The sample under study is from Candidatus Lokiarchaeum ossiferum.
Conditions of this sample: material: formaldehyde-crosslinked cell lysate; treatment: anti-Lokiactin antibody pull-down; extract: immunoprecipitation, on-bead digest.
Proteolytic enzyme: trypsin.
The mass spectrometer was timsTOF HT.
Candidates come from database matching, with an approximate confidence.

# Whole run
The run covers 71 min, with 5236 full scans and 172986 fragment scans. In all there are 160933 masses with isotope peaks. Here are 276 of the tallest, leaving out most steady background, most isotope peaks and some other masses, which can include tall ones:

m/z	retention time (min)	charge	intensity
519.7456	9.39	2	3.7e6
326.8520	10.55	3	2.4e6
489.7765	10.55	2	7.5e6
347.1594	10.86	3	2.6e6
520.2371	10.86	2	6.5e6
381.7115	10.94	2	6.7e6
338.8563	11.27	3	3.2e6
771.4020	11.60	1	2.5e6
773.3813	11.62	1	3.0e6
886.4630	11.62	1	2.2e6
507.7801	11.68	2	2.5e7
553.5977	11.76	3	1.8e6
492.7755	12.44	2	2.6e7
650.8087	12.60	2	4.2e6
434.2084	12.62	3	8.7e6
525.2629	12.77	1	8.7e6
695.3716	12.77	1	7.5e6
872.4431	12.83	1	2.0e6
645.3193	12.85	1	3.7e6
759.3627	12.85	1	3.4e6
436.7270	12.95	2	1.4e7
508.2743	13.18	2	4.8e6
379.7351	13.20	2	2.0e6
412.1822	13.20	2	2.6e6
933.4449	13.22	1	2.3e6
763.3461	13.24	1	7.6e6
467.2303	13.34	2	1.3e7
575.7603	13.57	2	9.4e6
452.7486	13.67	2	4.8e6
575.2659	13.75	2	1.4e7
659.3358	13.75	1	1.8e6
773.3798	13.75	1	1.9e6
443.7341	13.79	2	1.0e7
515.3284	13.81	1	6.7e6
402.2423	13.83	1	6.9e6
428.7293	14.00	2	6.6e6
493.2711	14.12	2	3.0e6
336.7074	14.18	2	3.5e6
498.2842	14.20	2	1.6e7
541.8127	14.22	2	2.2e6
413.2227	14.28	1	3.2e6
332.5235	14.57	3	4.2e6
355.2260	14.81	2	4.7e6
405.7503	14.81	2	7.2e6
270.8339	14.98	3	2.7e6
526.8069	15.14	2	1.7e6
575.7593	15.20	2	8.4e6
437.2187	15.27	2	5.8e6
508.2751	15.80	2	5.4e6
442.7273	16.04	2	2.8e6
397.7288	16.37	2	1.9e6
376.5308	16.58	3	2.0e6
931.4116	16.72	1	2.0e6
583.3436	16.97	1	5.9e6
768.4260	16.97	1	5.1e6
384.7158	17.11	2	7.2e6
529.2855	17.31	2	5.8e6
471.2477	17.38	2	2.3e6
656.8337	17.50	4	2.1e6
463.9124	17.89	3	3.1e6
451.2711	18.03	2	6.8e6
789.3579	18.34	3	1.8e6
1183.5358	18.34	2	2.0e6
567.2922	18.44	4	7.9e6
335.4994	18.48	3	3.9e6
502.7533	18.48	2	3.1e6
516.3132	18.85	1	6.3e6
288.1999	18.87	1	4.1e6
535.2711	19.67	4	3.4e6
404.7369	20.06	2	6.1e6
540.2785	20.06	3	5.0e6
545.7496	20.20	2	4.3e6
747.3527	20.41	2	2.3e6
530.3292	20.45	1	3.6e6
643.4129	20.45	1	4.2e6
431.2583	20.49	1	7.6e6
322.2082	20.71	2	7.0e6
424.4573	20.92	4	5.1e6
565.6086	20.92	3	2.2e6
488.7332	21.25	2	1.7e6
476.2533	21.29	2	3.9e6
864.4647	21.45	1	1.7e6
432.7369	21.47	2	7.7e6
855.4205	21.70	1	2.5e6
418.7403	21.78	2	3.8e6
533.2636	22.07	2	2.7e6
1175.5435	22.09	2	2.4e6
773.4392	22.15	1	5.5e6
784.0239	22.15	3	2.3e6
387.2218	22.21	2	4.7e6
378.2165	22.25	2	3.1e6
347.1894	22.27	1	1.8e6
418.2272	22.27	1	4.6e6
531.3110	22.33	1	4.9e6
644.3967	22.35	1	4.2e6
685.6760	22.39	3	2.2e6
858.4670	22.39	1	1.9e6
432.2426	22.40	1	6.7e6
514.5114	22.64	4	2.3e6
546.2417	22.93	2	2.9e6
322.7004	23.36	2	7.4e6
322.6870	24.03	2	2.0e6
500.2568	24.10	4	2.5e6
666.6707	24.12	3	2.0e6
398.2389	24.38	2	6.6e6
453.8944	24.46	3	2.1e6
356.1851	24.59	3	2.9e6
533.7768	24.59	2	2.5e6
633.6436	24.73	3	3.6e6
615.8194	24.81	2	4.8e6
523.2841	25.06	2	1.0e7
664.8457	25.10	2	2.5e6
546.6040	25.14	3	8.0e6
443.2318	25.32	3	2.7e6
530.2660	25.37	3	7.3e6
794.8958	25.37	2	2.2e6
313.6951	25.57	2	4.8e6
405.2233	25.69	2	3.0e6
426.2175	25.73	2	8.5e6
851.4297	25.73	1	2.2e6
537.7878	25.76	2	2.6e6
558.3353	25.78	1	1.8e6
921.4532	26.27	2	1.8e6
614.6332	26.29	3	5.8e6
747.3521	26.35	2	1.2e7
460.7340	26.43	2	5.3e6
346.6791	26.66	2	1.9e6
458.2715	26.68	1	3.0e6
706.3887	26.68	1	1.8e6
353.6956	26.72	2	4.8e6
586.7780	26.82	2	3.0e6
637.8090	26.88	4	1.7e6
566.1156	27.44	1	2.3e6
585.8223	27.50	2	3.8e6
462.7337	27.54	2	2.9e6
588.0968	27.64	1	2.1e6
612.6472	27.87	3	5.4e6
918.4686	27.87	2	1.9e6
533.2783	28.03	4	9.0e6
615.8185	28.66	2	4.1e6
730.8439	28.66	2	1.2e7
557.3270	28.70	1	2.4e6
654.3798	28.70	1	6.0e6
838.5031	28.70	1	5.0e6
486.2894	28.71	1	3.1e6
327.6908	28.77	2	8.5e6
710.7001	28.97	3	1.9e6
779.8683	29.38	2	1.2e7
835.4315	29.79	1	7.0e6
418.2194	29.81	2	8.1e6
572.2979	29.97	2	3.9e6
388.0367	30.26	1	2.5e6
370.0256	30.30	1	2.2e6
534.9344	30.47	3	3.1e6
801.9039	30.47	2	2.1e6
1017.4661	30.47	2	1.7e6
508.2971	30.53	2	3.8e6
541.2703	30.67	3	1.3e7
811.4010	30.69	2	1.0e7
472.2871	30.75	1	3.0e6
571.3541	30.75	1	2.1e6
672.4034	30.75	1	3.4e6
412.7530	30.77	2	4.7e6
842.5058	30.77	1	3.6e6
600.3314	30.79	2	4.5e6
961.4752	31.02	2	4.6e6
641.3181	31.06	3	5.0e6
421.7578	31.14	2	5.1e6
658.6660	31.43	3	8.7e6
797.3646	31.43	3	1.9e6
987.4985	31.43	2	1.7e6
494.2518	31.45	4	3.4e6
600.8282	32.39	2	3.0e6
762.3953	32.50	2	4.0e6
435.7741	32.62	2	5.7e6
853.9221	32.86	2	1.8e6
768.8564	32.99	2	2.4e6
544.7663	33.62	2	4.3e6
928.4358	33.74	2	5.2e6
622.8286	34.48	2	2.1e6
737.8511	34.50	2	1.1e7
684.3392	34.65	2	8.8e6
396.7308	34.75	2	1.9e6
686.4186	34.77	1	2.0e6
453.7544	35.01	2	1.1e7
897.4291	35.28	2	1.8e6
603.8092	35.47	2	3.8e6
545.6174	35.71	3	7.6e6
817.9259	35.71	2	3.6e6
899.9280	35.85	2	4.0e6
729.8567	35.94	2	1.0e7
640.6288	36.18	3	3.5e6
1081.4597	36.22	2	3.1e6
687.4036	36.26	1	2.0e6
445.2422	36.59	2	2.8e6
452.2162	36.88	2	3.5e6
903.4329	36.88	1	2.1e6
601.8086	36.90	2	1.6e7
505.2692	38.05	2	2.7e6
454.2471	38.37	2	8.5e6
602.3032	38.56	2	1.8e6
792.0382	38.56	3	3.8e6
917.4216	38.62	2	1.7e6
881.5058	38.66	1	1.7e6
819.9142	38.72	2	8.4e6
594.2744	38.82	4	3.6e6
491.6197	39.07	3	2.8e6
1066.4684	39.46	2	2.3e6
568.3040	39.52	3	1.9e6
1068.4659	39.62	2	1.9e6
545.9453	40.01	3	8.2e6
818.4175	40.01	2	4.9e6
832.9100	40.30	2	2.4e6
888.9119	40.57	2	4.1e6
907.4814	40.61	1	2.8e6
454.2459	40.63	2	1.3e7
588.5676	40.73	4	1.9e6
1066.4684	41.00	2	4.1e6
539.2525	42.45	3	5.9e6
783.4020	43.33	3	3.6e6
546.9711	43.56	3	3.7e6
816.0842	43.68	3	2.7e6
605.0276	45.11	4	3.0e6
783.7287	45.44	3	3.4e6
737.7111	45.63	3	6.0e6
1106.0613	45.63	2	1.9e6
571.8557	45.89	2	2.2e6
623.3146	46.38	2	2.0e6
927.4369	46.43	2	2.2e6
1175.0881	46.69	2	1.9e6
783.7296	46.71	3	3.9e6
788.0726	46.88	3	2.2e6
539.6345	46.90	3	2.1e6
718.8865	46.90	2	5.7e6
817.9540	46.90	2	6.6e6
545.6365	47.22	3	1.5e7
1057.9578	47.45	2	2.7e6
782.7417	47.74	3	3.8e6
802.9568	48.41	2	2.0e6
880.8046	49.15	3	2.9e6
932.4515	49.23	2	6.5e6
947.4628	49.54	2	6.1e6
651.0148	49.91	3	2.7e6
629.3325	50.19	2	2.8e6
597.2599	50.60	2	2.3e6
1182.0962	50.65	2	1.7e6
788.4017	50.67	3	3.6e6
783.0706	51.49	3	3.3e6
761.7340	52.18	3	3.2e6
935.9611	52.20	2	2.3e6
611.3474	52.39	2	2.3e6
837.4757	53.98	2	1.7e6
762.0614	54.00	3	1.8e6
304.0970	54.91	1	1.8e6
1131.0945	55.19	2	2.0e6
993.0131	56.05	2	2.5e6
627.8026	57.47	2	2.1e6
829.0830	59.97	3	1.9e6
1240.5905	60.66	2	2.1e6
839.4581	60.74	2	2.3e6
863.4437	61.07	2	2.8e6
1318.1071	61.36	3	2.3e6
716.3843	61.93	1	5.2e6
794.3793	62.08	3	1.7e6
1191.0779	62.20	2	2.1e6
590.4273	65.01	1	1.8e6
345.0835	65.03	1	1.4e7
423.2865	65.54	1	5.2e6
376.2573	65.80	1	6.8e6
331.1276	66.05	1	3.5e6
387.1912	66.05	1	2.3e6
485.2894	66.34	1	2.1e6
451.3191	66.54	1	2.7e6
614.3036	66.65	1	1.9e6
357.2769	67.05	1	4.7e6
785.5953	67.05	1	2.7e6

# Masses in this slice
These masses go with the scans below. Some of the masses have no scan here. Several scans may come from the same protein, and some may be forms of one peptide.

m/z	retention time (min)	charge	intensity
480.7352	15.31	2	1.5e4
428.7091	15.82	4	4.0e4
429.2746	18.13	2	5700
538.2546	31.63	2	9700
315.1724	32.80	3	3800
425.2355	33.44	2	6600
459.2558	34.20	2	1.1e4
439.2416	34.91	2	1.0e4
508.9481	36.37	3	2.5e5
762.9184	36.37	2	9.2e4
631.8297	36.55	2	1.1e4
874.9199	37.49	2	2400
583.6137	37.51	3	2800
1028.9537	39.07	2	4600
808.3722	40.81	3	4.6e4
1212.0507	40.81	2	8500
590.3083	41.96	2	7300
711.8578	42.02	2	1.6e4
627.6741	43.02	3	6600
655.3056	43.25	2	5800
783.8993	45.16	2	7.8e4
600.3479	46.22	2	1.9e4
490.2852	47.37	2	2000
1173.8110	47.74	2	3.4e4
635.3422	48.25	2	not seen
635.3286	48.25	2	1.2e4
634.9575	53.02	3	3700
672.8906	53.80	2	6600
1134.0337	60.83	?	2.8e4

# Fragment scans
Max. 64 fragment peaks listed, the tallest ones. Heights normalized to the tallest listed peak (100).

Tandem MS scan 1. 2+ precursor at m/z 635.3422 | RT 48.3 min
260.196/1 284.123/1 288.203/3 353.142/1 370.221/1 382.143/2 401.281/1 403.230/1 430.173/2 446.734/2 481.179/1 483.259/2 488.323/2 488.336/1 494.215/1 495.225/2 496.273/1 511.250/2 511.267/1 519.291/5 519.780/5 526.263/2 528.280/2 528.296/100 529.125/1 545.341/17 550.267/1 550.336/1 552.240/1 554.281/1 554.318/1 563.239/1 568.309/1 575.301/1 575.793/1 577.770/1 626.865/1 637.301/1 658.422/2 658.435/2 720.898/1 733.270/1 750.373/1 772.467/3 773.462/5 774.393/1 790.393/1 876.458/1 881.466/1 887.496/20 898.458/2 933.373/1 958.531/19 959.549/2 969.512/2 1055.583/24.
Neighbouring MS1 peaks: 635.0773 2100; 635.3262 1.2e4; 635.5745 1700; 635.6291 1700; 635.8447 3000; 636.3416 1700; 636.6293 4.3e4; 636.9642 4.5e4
Assigned peaks: {"y(2)": 288.203, "y(4)": 488.323, "y(5)": 545.341, "y(6)": 658.422, "y(7)": 772.467, "y(8)": 887.496, "y(9)": 958.531, "y(10)": 1055.583, "y(10)^2": 528.296, "y(10)-H2O^2": 519.291, "y(10)-NH3^2": 519.780, "int PAD": 284.123, "int PADNL": 511.250}
Assignment: DVPADNLGSILR (confidence 0.99)
Protein: Aminopeptidase (NEF87_003171, A0ABY6HTP2)

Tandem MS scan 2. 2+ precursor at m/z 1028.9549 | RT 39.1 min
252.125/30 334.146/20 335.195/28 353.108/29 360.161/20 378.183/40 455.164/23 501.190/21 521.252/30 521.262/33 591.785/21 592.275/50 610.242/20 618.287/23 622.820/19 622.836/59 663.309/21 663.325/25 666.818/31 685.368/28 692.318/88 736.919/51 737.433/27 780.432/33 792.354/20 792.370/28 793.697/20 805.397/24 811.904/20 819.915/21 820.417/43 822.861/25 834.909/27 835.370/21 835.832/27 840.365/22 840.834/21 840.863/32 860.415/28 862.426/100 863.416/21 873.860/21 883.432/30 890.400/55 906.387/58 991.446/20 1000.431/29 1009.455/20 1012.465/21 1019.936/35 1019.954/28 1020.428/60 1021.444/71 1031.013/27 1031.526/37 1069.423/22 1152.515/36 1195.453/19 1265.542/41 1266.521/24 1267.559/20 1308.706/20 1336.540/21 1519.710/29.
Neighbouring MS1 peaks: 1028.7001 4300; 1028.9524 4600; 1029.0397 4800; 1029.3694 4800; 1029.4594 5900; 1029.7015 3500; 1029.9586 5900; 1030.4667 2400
Assigned peaks: {"y(3)": 335.195, "y(5)": 521.252, "y(7)": 692.318, "y(8)": 805.397, "y(9)": 862.426, "y(12)": 1265.542, "y(16)^2": 840.365, "b(3)": 378.183, "b(5)": 592.275, "b(6)": 663.325, "b(7)": 792.354, "b(8)": 906.387, "b(10)": 1195.453, "prec-H2O^2": 1019.954, "prec-NH3^2": 1020.428, "y(16)^2 isotope": 840.863}
Assignment: FMVVDAENC[Carbamidomethyl]EGIGNGETSK (confidence 0.99)
Protein: YkgJ family cysteine cluster protein (NEF87_002833, A0ABY6HT71)

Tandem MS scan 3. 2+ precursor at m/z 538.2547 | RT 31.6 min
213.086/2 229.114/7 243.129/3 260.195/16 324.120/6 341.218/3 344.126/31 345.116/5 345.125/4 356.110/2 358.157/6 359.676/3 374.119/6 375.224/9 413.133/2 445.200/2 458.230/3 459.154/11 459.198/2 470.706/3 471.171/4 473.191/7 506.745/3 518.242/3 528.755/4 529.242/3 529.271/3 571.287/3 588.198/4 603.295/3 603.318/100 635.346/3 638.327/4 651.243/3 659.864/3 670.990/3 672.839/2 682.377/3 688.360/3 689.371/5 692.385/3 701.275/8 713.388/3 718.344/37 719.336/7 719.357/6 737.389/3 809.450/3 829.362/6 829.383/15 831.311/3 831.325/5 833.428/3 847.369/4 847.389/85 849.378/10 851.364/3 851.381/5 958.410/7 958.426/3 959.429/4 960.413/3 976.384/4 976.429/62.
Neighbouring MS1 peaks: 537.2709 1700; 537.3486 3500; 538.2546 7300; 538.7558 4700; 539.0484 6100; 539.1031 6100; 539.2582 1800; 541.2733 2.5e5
Assigned peaks: {"y(2)": 260.195, "y(3)": 375.224, "y(5)": 603.318, "y(6)": 718.344, "y(6)^2": 359.676, "y(7)": 847.389, "y(8)": 976.429, "b(2)": 229.114, "b(3)": 358.157, "b(4)": 473.191, "b(6)": 701.275, "y(7)-H2O": 829.383, "y(8)-H2O": 958.426, "prec-H2O^2": 529.242, "int DP": 213.086, "int DPM": 344.126, "int EED-H2O": 356.110, "int EED": 374.119, "int DPMD": 459.154, "int EEDP": 471.171}
Assignment: VEEDPMDLK (confidence 0.99)
Protein: H(2):CoB-CoM heterodisulfide,ferredoxin reductase subunit B (NEF87_001640, A0ABY6HPB2)

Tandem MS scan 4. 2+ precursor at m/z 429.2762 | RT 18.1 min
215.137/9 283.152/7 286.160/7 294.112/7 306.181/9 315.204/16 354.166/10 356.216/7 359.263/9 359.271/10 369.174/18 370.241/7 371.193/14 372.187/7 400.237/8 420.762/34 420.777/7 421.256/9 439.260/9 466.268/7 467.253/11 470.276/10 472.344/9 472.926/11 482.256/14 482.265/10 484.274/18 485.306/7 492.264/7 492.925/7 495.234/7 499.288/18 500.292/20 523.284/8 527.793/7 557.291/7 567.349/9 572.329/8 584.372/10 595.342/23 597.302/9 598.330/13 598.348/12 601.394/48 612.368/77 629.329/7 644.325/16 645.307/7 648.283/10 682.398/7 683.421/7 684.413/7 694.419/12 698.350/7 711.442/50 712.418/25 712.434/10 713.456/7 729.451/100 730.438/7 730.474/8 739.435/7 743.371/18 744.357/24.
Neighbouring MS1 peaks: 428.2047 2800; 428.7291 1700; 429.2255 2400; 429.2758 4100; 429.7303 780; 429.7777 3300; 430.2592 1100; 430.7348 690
Assigned peaks: {"y(3)": 359.263, "y(4)": 472.344, "y(5)": 601.394, "y(6)": 729.451, "b(4)": 499.288, "b(5)": 612.368, "b(6)": 711.442, "y(5)-NH3": 584.372, "y(6)-NH3": 712.418, "b(3)-NH3": 369.174, "b(4)-NH3": 482.265, "b(5)-NH3": 595.342, "b(6)-NH3": 694.419, "prec-NH3^2": 420.762, "int EII": 356.216, "int QEI": 371.193, "int QEII": 484.274}
Assignment: KQEIIVK (confidence 0.98)
Protein: Aminopeptidase (NEF87_003171, A0ABY6HTP2)

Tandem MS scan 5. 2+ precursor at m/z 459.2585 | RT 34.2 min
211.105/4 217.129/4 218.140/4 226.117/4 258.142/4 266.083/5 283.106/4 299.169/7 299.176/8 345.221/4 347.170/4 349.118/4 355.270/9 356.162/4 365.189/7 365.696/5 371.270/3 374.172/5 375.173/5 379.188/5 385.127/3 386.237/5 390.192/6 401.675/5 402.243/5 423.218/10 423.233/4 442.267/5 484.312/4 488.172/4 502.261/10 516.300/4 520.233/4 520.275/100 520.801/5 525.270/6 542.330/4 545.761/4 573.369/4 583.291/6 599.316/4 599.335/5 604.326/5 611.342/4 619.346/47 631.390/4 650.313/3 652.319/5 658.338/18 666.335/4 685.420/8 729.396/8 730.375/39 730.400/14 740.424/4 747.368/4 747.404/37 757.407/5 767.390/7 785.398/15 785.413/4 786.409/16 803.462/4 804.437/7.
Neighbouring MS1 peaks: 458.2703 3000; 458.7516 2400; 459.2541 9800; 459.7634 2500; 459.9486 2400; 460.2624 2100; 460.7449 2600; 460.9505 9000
Assigned peaks: {"y(3)": 423.218, "y(4)": 520.275, "y(5)": 619.346, "y(6)": 747.404, "b(3)": 299.169, "y(2)-H2O": 258.142, "y(4)-H2O": 502.261, "y(6)-H2O": 729.396, "y(6)-NH3": 730.375, "y(6)-NH3^2": 365.696, "int PFE-H2O": 356.162, "int PFE": 374.172}
Assignment: AVQVPFEK (confidence 0.95)
Protein: Gelsolin-like domain-containing protein (NEF87_002567, A0ABY6HV93)

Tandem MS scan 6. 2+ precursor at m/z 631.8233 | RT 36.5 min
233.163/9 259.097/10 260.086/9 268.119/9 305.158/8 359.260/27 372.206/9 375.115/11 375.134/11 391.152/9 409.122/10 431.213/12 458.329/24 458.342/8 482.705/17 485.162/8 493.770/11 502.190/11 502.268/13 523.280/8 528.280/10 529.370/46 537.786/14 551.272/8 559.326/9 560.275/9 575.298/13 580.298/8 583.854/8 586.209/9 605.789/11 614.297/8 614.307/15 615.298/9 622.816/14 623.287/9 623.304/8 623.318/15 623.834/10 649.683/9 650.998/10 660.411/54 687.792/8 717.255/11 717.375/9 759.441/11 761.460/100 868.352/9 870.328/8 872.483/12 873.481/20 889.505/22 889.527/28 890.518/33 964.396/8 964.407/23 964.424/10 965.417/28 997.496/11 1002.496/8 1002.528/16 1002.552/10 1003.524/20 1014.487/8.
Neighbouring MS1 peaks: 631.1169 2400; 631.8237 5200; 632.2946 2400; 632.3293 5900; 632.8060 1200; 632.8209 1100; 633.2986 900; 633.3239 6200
Assigned peaks: {"y(3)": 359.260, "y(4)": 458.329, "y(5)": 529.370, "y(6)": 660.411, "y(7)": 761.460, "y(8)": 889.527, "b(3)": 260.086, "b(5)": 502.190, "y(8)-NH3": 872.483, "y(9)-NH3^2": 493.770, "b(5)-NH3": 485.162, "b(6)-NH3": 586.209, "b(7)-NH3": 717.255, "prec-H2O^2": 622.816, "prec-NH3^2": 623.304, "prec-H2O^2 isotope": 623.318}
Assignment: DGSNQTMAVVLK (confidence 0.99)
Protein: Aminopeptidase (NEF87_003171, A0ABY6HTP2)

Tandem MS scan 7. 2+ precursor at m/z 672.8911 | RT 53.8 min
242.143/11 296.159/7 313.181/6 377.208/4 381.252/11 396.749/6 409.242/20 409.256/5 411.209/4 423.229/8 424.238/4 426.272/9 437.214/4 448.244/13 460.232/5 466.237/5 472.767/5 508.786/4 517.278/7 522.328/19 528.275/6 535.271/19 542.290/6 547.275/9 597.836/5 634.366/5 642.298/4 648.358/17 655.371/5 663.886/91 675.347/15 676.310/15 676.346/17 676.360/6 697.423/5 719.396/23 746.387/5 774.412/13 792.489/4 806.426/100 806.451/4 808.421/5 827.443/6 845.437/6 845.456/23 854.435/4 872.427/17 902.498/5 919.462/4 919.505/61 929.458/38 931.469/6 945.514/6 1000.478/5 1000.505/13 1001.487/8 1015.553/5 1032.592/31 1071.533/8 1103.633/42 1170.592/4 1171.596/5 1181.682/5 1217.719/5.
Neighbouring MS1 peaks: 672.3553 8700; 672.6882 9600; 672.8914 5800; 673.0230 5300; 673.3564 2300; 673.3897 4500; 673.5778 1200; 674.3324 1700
Assigned peaks: {"y(3)": 377.208, "y(4)": 448.244, "y(5)": 535.271, "y(6)": 648.358, "y(7)": 719.396, "y(8)": 806.426, "y(9)": 919.505, "y(10)": 1032.592, "y(11)": 1103.633, "b(3)": 313.181, "b(4)": 426.272, "b(7)": 697.423, "y(9)-NH3": 902.498, "y(10)-NH3": 1015.553, "b(3)-NH3": 296.159, "b(4)-NH3": 409.242, "b(5)-NH3": 522.328, "b(8)-H2O": 792.489, "prec-H2O^2": 663.886}
Assignment: QLALLSAISATEK (confidence 0.99)
Protein: Large ribosomal subunit protein uL4 (rpl4, A0ABY6HSE1)

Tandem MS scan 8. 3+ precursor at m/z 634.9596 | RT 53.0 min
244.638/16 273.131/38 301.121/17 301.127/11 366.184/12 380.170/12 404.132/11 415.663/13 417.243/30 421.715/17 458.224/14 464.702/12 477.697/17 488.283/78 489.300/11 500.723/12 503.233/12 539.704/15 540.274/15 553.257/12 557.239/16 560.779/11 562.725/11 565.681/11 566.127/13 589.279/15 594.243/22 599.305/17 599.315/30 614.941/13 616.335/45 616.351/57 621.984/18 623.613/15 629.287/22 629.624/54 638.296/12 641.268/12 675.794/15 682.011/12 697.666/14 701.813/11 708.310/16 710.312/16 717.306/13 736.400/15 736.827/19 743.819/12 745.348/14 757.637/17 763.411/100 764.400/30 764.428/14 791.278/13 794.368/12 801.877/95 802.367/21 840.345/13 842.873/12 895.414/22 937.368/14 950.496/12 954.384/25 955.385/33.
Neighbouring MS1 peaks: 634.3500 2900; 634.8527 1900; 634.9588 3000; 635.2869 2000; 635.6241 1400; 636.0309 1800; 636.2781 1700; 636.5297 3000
Assigned peaks: {"y(3)": 417.243, "y(4)": 488.283, "y(5)": 616.335, "y(6)": 763.411, "y(12)^2": 745.348, "y(13)^2": 801.877, "b(2)": 301.127, "b(7)": 794.368, "b(8)": 954.384, "b(8)^2": 477.697, "b(11)^2": 708.310, "b(12)^2": 743.819, "y(5)-NH3": 599.315, "y(12)-NH3^2": 736.827, "b(8)-NH3": 937.368, "a(2)": 273.131, "prec-NH3^3": 629.287}
Assignment: NWLAHDGC[Carbamidomethyl]WFQAIER (confidence 0.99)
Protein: Cytosolic protein (NEF87_004081, A0ABY6HWP0)

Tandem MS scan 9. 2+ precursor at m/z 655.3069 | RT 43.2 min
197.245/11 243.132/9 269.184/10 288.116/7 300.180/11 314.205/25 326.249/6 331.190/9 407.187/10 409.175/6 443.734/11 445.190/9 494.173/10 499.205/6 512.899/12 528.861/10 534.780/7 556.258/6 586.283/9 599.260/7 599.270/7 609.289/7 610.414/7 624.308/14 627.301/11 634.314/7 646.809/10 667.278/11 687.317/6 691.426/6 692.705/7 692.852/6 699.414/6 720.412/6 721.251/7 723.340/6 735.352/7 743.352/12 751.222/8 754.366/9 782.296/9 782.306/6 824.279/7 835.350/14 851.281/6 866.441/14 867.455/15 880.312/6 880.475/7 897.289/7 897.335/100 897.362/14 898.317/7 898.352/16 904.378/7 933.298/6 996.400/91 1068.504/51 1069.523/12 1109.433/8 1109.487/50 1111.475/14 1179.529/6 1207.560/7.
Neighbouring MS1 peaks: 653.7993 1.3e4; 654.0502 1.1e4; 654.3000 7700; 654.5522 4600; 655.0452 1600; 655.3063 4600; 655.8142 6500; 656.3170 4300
Assigned peaks: {"y(5)": 667.278, "y(6)": 782.306, "y(7)": 897.335, "y(8)": 996.400, "y(9)": 1109.487, "b(3)": 314.205, "y(7)-NH3": 880.312}
Assignment: SLLVDDMEMEK (confidence 0.99)
Protein: GTP-binding protein (NEF87_004951, A0ABY6HZ94)

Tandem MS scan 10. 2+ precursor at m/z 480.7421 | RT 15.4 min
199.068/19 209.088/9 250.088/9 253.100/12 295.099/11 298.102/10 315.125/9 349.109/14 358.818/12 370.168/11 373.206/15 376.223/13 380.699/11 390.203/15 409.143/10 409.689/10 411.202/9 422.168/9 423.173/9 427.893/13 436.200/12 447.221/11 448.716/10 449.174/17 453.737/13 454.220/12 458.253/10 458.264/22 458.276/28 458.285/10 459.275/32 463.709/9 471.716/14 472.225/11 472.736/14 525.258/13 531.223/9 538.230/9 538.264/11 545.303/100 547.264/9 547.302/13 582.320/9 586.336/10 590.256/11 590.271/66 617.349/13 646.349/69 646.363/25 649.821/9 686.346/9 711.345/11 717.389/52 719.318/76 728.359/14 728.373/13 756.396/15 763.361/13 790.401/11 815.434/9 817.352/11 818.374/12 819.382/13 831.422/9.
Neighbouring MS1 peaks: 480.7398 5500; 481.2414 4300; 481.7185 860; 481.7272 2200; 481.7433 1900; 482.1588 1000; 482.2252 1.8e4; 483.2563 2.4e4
Assigned peaks: {"y(4)": 458.276, "y(5)": 545.303, "y(6)": 646.349, "y(7)": 717.389, "y(8)": 831.422, "b(3)": 315.125, "b(3)-NH3": 298.102, "prec-NH3^2": 472.225}
Assignment: ENATSPVSR (confidence 0.98)
Protein: Aminopeptidase (NEF87_003171, A0ABY6HTP2)

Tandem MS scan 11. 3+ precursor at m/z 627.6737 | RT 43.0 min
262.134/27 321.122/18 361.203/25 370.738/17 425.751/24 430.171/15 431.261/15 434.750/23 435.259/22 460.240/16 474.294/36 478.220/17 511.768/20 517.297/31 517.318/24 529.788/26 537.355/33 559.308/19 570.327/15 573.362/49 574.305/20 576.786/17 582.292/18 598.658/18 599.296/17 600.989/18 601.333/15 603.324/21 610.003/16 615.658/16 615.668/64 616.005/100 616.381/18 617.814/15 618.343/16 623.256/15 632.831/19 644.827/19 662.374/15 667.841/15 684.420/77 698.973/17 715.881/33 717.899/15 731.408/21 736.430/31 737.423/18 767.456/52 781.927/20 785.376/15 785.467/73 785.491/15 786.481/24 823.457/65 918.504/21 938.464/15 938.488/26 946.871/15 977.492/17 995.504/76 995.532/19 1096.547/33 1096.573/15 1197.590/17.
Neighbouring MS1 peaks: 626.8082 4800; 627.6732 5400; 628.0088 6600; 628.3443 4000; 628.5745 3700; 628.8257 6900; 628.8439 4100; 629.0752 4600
Assigned peaks: {"y(3)": 361.203, "y(4)": 474.294, "y(5)": 573.362, "y(6)": 736.430, "y(7)": 823.457, "y(8)": 938.488, "y(9)": 995.504, "y(10)": 1096.547, "y(11)": 1197.590, "y(11)^2": 599.296, "b(5)": 537.355, "b(6)": 684.420, "b(7)": 785.467, "b(10)^2": 529.788, "y(9)-H2O": 977.492, "b(7)-H2O": 767.456, "b(8)-H2O^2": 434.750}
Assignment: IARPVFTTGDSYVIVDK (confidence 0.99)
Protein: Gelsolin-like domain-containing protein (NEF87_002567, A0ABY6HV93)

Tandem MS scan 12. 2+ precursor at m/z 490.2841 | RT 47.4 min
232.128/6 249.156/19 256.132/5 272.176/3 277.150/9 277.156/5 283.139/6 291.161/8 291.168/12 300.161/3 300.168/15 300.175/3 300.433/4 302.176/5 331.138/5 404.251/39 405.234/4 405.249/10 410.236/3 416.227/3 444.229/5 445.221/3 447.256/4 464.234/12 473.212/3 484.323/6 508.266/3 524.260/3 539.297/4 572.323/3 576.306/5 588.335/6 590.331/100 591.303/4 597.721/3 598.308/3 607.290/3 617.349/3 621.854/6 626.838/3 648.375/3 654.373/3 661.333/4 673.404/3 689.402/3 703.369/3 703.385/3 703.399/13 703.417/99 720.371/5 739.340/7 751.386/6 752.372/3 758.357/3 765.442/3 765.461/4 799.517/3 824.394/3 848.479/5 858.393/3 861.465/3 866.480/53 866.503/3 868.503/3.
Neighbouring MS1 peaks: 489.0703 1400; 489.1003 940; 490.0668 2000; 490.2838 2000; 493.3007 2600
Assigned peaks: {"y(3)": 291.168, "y(4)": 404.251, "y(5)": 590.331, "y(6)": 703.417, "y(7)": 866.480, "b(2)": 277.156, "b(5)": 689.402, "y(5)-H2O": 572.323}
Assignment: IYIWLGSK (confidence 0.99)
Protein: Gelsolin-like domain-containing protein (NEF87_002567, A0ABY6HV93)

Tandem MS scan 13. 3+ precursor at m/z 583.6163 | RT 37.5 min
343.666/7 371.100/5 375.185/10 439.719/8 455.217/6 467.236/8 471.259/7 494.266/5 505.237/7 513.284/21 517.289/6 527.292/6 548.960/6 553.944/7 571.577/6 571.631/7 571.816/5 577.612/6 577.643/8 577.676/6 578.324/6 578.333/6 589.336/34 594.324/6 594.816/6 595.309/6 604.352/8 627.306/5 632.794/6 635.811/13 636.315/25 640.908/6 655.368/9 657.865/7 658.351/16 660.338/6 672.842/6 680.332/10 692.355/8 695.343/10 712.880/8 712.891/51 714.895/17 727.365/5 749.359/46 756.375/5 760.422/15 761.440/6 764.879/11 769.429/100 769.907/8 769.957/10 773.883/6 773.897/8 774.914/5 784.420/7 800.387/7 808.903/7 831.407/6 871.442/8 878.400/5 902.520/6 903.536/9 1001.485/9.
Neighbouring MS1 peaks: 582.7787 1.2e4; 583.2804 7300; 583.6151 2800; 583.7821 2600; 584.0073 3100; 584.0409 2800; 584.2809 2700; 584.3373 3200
Assigned peaks: {"y(6)": 589.336, "y(7)": 749.359, "y(7)^2": 375.185, "y(8)": 878.400, "y(12)^2": 635.811, "y(13)^2": 692.355, "y(14)^2": 773.883, "y(15)^2": 831.407, "b(7)": 800.387, "b(8)": 871.442, "y(12)-NH3^2": 627.306, "y(14)-H2O^2": 764.879, "prec-H2O^3": 577.612}
Assignment: SDYLHIAAEC[Carbamidomethyl]GSQVAK (confidence 0.99)
Protein: Aminopeptidase (NEF87_003171, A0ABY6HTP2)

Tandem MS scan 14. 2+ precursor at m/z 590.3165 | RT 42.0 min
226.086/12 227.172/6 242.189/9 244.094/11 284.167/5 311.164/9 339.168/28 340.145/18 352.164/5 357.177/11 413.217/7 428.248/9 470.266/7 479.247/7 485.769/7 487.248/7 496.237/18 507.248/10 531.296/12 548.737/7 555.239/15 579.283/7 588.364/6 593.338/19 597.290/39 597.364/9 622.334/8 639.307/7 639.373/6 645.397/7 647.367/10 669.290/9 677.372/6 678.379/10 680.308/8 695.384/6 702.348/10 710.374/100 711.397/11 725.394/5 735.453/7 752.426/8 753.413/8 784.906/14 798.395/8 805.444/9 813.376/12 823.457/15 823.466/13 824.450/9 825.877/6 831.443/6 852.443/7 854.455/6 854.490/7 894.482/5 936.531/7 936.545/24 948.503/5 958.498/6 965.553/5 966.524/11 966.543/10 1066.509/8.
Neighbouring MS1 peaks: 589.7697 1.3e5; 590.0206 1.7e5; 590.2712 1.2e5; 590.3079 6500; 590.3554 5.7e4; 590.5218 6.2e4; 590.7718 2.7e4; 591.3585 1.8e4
Assigned peaks: {"y(4)": 496.237, "y(5)": 597.290, "y(6)": 710.374, "y(7)": 823.457, "y(8)": 936.545, "b(2)": 244.094, "b(3)": 357.177, "b(4)": 470.266, "y(5)-H2O": 579.283, "y(7)-H2O": 805.444, "b(2)-H2O": 226.086, "b(3)-H2O": 339.168, "b(8)-H2O": 958.498, "int LTYE": 507.248}
Assignment: ENLLLTYEGK (confidence 0.99)
Protein: Aminopeptidase (NEF87_003171, A0ABY6HTP2)

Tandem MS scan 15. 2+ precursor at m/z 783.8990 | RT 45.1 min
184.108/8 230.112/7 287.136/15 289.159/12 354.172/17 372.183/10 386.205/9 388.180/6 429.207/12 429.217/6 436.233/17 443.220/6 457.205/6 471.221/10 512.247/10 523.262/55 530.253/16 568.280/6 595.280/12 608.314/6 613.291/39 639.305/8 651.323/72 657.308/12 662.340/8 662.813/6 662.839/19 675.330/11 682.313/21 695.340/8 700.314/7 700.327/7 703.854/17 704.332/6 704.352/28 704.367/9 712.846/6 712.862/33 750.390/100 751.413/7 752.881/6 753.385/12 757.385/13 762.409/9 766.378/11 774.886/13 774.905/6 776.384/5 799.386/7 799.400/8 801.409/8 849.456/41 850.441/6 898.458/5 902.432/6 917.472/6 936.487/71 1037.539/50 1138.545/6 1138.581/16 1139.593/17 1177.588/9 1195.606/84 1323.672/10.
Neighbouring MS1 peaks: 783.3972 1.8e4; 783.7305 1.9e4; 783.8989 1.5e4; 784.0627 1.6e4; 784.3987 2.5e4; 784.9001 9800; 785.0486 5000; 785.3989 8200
Assigned peaks: {"y(2)": 289.159, "y(3)": 436.233, "y(4)": 523.262, "y(5)": 651.323, "y(6)": 750.390, "y(7)": 849.456, "y(8)": 936.487, "y(9)": 1037.539, "y(10)": 1138.581, "y(11)": 1195.606, "y(12)": 1323.672, "y(12)^2": 662.340, "y(13)^2": 712.862, "b(3)": 372.183, "b(4)": 429.207, "b(5)": 530.253, "y(11)-H2O": 1177.588, "y(13)-H2O^2": 703.854, "y(13)-NH3^2": 704.352, "b(3)-H2O": 354.172, "b(5)-H2O": 512.247, "b(6)-H2O": 613.291, "b(7)-H2O": 700.327, "b(8)-H2O": 799.400, "b(9)-H2O": 898.458, "prec-H2O^2": 774.886, "int TQ": 230.112, "int TQG": 287.136, "int TQGT": 388.180, "y(10) isotope": 1139.593}
Assignment: [Carbamyl]-VTQGTTSVVQSFNR (confidence 0.90)

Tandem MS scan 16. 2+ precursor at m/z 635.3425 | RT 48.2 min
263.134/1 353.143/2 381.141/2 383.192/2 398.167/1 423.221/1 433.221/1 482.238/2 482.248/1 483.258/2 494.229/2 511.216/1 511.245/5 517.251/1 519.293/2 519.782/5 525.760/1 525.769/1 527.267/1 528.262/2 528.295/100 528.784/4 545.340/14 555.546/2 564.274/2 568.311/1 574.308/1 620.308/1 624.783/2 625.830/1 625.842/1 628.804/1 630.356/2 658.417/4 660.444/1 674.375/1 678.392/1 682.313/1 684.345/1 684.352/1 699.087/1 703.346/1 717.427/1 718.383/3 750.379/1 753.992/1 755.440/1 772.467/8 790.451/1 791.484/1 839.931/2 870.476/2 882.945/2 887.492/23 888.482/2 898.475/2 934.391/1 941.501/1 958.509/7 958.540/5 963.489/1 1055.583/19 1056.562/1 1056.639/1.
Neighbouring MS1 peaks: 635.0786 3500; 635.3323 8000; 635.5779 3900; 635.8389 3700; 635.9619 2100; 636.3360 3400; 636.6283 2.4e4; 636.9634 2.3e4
Same precursor as scan 1 and at about the same time. The peaks in common include that scan's y(5), y(6), y(7), y(8), y(10) and y(10)^2.
Assigned peaks: {"y(5)": 545.340, "y(6)": 658.417, "y(7)": 772.467, "y(8)": 887.492, "y(10)": 1055.583, "y(10)^2": 528.295, "b(4)": 383.192, "y(7)-NH3": 755.440, "y(9)-NH3": 941.501, "y(10)-H2O^2": 519.293, "y(10)-NH3^2": 519.782, "int PADN": 398.167}
Assignment: DVPADNLGSILR (confidence 0.99)
Protein: Aminopeptidase (NEF87_003171, A0ABY6HTP2)

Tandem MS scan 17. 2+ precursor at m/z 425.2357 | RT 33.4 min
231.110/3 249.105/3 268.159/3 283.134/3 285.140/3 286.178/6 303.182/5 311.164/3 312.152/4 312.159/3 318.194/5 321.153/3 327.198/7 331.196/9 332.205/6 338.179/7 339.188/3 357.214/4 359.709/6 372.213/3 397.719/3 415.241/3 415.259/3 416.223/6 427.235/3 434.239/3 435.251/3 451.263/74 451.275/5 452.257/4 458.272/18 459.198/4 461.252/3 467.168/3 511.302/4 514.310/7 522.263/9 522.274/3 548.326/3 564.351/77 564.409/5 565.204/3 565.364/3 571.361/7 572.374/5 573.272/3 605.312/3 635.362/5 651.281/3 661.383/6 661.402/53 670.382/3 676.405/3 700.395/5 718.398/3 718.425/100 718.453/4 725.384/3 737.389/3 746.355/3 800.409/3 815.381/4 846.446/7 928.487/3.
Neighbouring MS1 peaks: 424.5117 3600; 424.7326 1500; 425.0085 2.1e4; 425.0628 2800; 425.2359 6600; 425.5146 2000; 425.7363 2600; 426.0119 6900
Assigned peaks: {"y(2)": 338.179, "y(3)": 451.263, "y(4)": 564.351, "y(5)": 661.402, "y(6)": 718.425, "y(6)^2": 359.709, "y(2)-NH3": 321.153, "y(3)-NH3": 434.239, "prec-H2O^2": 416.223}
Assignment: MGPIIYR (confidence 0.98)
Protein: Gelsolin-like domain-containing protein (NEF87_002567, A0ABY6HV93)

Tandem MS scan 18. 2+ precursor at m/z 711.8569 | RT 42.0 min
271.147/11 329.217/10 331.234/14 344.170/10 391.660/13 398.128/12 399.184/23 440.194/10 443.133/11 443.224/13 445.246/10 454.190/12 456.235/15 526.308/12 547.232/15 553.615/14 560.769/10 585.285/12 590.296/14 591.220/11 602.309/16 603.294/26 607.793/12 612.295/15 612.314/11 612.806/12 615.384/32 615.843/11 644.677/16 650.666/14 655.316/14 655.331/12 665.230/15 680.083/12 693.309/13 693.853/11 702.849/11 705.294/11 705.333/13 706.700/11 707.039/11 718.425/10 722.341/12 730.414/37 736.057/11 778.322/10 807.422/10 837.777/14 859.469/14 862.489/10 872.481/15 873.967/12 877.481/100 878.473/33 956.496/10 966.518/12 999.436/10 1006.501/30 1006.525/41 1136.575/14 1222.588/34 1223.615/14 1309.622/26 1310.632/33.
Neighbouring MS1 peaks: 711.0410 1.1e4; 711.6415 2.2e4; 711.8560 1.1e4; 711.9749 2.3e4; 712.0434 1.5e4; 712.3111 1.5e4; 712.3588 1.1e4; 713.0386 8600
Assigned peaks: {"y(3)": 331.234, "y(6)": 615.384, "y(7)": 730.414, "y(8)": 877.481, "y(9)": 1006.525, "y(11)": 1222.588, "y(12)": 1309.622, "y(12)^2": 655.316, "b(6)": 693.309, "y(8)-H2O": 859.469, "y(11)-NH3^2": 603.294, "b(4)-H2O": 399.184, "prec-H2O^2": 702.849, "y(12) isotope": 1310.632}
Assignment: ISSEEFDGINAIK (confidence 0.99)
Protein: Gelsolin-like domain-containing protein (NEF87_002567, A0ABY6HV93)

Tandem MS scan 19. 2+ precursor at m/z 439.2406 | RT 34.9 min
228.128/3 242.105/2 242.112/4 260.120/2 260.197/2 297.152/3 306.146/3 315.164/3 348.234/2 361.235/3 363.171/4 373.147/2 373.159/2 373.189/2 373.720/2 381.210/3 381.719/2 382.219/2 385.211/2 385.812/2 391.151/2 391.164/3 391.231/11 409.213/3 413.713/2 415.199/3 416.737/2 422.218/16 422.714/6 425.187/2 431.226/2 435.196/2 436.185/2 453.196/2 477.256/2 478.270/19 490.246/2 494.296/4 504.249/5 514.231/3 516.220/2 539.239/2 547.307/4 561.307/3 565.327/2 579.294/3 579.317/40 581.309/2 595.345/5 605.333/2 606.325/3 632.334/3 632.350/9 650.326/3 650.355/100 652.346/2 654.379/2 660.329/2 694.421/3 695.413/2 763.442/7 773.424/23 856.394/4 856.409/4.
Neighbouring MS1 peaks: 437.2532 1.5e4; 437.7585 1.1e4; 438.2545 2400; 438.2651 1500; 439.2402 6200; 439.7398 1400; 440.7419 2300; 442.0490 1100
Assigned peaks: {"y(2)": 260.197, "y(4)": 478.270, "y(5)": 579.317, "y(6)": 650.355, "y(7)": 763.442, "y(7)^2": 382.219, "y(5)-H2O": 561.307, "y(6)-H2O": 632.350, "int ATSM": 391.164}
Assignment: NLATSMLK (confidence 0.99)
Protein: Gelsolin-like domain-containing protein (NEF87_002567, A0ABY6HV93)

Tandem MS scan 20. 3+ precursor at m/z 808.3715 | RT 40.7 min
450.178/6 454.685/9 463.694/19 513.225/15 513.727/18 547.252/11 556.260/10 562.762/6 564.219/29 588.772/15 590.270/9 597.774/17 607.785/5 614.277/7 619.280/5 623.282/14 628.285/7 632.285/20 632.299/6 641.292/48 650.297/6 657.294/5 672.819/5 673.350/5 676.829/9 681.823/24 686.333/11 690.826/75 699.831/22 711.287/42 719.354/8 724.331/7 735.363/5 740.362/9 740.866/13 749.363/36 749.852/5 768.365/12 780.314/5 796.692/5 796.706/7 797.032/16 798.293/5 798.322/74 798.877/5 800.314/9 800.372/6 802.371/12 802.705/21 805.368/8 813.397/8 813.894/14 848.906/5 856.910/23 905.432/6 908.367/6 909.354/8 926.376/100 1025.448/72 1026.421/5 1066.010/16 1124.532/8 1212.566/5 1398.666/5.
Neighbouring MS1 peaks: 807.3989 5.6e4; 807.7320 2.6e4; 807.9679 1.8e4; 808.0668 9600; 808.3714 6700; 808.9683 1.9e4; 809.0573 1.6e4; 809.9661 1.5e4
Assigned peaks: {"y(4)": 450.178, "y(5)": 564.219, "y(6)": 711.287, "y(7)": 798.322, "y(8)": 926.376, "y(8)^2": 463.694, "y(9)": 1025.448, "y(9)^2": 513.225, "y(10)": 1124.532, "y(10)^2": 562.762, "y(20)^2": 1066.010, "b(6)": 724.331, "b(10)^2": 556.260, "b(11)": 1212.566, "b(12)^2": 650.297, "b(13)": 1398.666, "b(13)^2": 699.831, "b(14)^2": 749.363, "b(15)^2": 813.397, "b(16)^2": 856.910, "y(7)-H2O": 780.314, "y(8)-H2O": 908.367, "y(8)-NH3": 909.354, "y(8)-H2O^2": 454.685, "b(10)-H2O^2": 547.252, "b(11)-H2O^2": 597.774, "b(12)-H2O^2": 641.292, "b(13)-H2O^2": 690.826, "b(14)-H2O^2": 740.362, "b(14)-NH3^2": 740.866, "prec-H2O^3": 802.371, "prec-NH3^3": 802.705, "y(9)^2 isotope": 513.727, "b(15)^2 isotope": 813.894}
Assignment: EYTCKVTQGTTSVVQSFNRGDC (confidence 0.99)

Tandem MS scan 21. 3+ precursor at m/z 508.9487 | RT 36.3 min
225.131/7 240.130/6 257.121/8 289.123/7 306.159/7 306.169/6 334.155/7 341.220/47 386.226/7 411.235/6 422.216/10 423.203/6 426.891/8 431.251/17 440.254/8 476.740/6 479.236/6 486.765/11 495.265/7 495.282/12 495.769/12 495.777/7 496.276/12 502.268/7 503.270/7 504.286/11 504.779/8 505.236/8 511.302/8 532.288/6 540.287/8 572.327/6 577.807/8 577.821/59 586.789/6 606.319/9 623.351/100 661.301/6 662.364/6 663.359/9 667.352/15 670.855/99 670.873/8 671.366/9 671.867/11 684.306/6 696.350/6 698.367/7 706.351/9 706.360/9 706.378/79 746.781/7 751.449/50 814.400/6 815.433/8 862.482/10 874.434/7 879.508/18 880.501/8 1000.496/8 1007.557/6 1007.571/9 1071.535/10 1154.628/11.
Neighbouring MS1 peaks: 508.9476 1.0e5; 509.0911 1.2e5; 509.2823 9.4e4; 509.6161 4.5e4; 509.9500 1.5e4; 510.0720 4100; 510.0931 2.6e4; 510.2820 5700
Assigned peaks: {"y(3)": 341.220, "y(6)": 623.351, "y(7)": 751.449, "y(8)": 879.508, "y(8)^2": 440.254, "y(9)": 1007.557, "y(9)^2": 504.286, "y(10)": 1154.628, "y(10)^2": 577.821, "y(11)^2": 670.855, "y(12)^2": 706.378, "y(6)-NH3": 606.319, "y(8)-NH3": 862.482, "y(9)-NH3^2": 495.769, "prec-NH3^3": 503.270, "int WF-CO": 306.159, "int WF": 334.155, "int QKPG": 411.235, "int FQQK": 532.288}
Assignment: LAWFQQKPGQPPK (confidence 0.99)

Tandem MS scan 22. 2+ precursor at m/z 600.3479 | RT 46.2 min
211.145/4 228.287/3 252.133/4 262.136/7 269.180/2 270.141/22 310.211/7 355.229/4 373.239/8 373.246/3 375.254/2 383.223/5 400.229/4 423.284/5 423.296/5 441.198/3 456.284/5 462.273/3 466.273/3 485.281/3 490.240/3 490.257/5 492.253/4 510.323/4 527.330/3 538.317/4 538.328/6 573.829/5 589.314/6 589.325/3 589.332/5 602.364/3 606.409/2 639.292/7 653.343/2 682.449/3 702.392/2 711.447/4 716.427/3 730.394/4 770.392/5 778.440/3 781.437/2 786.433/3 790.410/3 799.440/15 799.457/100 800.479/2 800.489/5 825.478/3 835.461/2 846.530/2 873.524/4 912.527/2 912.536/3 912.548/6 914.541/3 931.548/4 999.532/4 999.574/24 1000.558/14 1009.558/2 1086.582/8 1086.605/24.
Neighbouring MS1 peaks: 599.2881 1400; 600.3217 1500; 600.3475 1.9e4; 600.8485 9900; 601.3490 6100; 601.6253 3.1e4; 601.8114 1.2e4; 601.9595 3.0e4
Assigned peaks: {"y(2)": 262.136, "y(4)": 490.257, "y(5)": 589.314, "y(6)": 702.392, "y(7)": 799.457, "y(7)^2": 400.229, "y(8)": 912.536, "y(9)": 999.574, "y(10)": 1086.605, "y(7)-H2O": 781.437, "b(3)-H2O": 270.141, "b(4)-H2O": 383.223, "int LP": 211.145, "int PIV": 310.211, "int LPIV": 423.296, "int PIVID": 538.317, "int PIVIDD": 653.343}
Assignment: ISSLPIVIDDK (confidence 0.99)
Protein: Large ribosomal subunit protein uL4 (rpl4, A0ABY6HSE1)

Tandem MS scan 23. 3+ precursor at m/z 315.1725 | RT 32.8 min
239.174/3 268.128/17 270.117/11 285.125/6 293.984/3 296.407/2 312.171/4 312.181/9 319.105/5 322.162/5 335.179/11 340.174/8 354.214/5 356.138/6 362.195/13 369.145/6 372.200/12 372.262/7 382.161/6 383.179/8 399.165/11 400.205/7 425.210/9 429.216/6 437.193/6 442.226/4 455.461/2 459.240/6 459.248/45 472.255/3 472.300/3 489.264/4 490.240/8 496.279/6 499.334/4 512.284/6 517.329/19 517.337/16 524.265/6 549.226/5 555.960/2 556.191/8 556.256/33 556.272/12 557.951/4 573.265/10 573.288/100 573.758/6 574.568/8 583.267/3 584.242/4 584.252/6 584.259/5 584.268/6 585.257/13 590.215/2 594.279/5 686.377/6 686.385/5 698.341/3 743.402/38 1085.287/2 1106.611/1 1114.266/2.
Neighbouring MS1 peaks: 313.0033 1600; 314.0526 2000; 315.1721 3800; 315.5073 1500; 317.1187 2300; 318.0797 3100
Assigned peaks: {"y(2)": 312.181, "y(3)": 459.248, "y(4)": 573.288, "y(5)": 686.377, "y(6)": 743.402, "y(6)^2": 372.200, "y(3)-NH3": 442.226, "y(4)-NH3": 556.256, "y(5)-NH3^2": 335.179}
Assignment: SLGLNFHR (confidence 0.95)
Protein: H(2):CoB-CoM heterodisulfide,ferredoxin reductase subunit B (NEF87_001640, A0ABY6HPB2)

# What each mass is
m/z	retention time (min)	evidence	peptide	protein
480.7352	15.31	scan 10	ENATSPVSR	Aminopeptidase (A0ABY6HTP2)
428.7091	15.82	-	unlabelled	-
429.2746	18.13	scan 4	KQEIIVK	Aminopeptidase (A0ABY6HTP2)
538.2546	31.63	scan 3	VEEDPMDLK	H(2):CoB-CoM heterodisulfide,ferredoxin reductase subunit B (A0ABY6HPB2)
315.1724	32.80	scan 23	SLGLNFHR	H(2):CoB-CoM heterodisulfide,ferredoxin reductase subunit B (A0ABY6HPB2)
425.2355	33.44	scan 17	MGPIIYR	Gelsolin-like domain-containing protein (A0ABY6HV93)
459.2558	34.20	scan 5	AVQVPFEK	Gelsolin-like domain-containing protein (A0ABY6HV93)
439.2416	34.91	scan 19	NLATSMLK	Gelsolin-like domain-containing protein (A0ABY6HV93)
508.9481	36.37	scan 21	LAWFQQKPGQPPK	-
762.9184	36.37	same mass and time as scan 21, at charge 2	LAWFQQKPGQPPK	-
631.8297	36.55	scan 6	DGSNQTMAVVLK	Aminopeptidase (A0ABY6HTP2)
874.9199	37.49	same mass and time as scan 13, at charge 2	SDYLHIAAEC[Carbamidomethyl]GSQVAK	Aminopeptidase (A0ABY6HTP2)
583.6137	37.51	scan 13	SDYLHIAAEC[Carbamidomethyl]GSQVAK	Aminopeptidase (A0ABY6HTP2)
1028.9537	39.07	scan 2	FMVVDAENC[Carbamidomethyl]EGIGNGETSK	YkgJ family cysteine cluster protein (A0ABY6HT71)
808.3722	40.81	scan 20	EYTCKVTQGTTSVVQSFNRGDC	-
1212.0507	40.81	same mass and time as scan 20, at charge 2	EYTCKVTQGTTSVVQSFNRGDC	-
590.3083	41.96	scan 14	ENLLLTYEGK	Aminopeptidase (A0ABY6HTP2)
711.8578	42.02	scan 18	ISSEEFDGINAIK	Gelsolin-like domain-containing protein (A0ABY6HV93)
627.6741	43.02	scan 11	IARPVFTTGDSYVIVDK	Gelsolin-like domain-containing protein (A0ABY6HV93)
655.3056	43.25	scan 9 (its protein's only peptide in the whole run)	SLLVDDMEMEK	GTP-binding protein (A0ABY6HZ94) (rests on one peptide)
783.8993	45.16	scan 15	[Carbamyl]-VTQGTTSVVQSFNR	-
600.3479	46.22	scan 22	ISSLPIVIDDK	rpl4
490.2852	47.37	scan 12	IYIWLGSK	Gelsolin-like domain-containing protein (A0ABY6HV93)
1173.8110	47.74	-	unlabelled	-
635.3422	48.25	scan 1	DVPADNLGSILR	Aminopeptidase (A0ABY6HTP2)
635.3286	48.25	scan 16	DVPADNLGSILR	Aminopeptidase (A0ABY6HTP2)
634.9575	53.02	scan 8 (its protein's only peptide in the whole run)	NWLAHDGC[Carbamidomethyl]WFQAIER	Cytosolic protein (A0ABY6HWP0) (rests on one peptide)
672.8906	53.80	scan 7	QLALLSAISATEK	rpl4
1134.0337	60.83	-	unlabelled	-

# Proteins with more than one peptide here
- Scans 1, 4, 6, 10, 13, 14 and 16: 6 peptides of Aminopeptidase (NEF87_003171, A0ABY6HTP2). These scans cover residues 53-61, 70-76, 267-276, 484-495, 637-652 and 667-678 of its 827 residues.
- Scans 3 and 23: 2 peptides of H(2):CoB-CoM heterodisulfide,ferredoxin reductase subunit B (NEF87_001640, A0ABY6HPB2). These scans cover residues 165-173 and 276-283 of its 295 residues.
- Scans 5, 11, 12, 17, 18 and 19: 6 peptides of Gelsolin-like domain-containing protein (NEF87_002567, A0ABY6HV93). These scans cover residues 1-7, 16-32, 37-44, 97-104 and 124-144 of its 269 residues.
- Scans 7 and 22: 2 peptides of Large ribosomal subunit protein uL4 (rpl4, A0ABY6HSE1). These scans cover residues 120-132 and 146-156 of its 265 residues.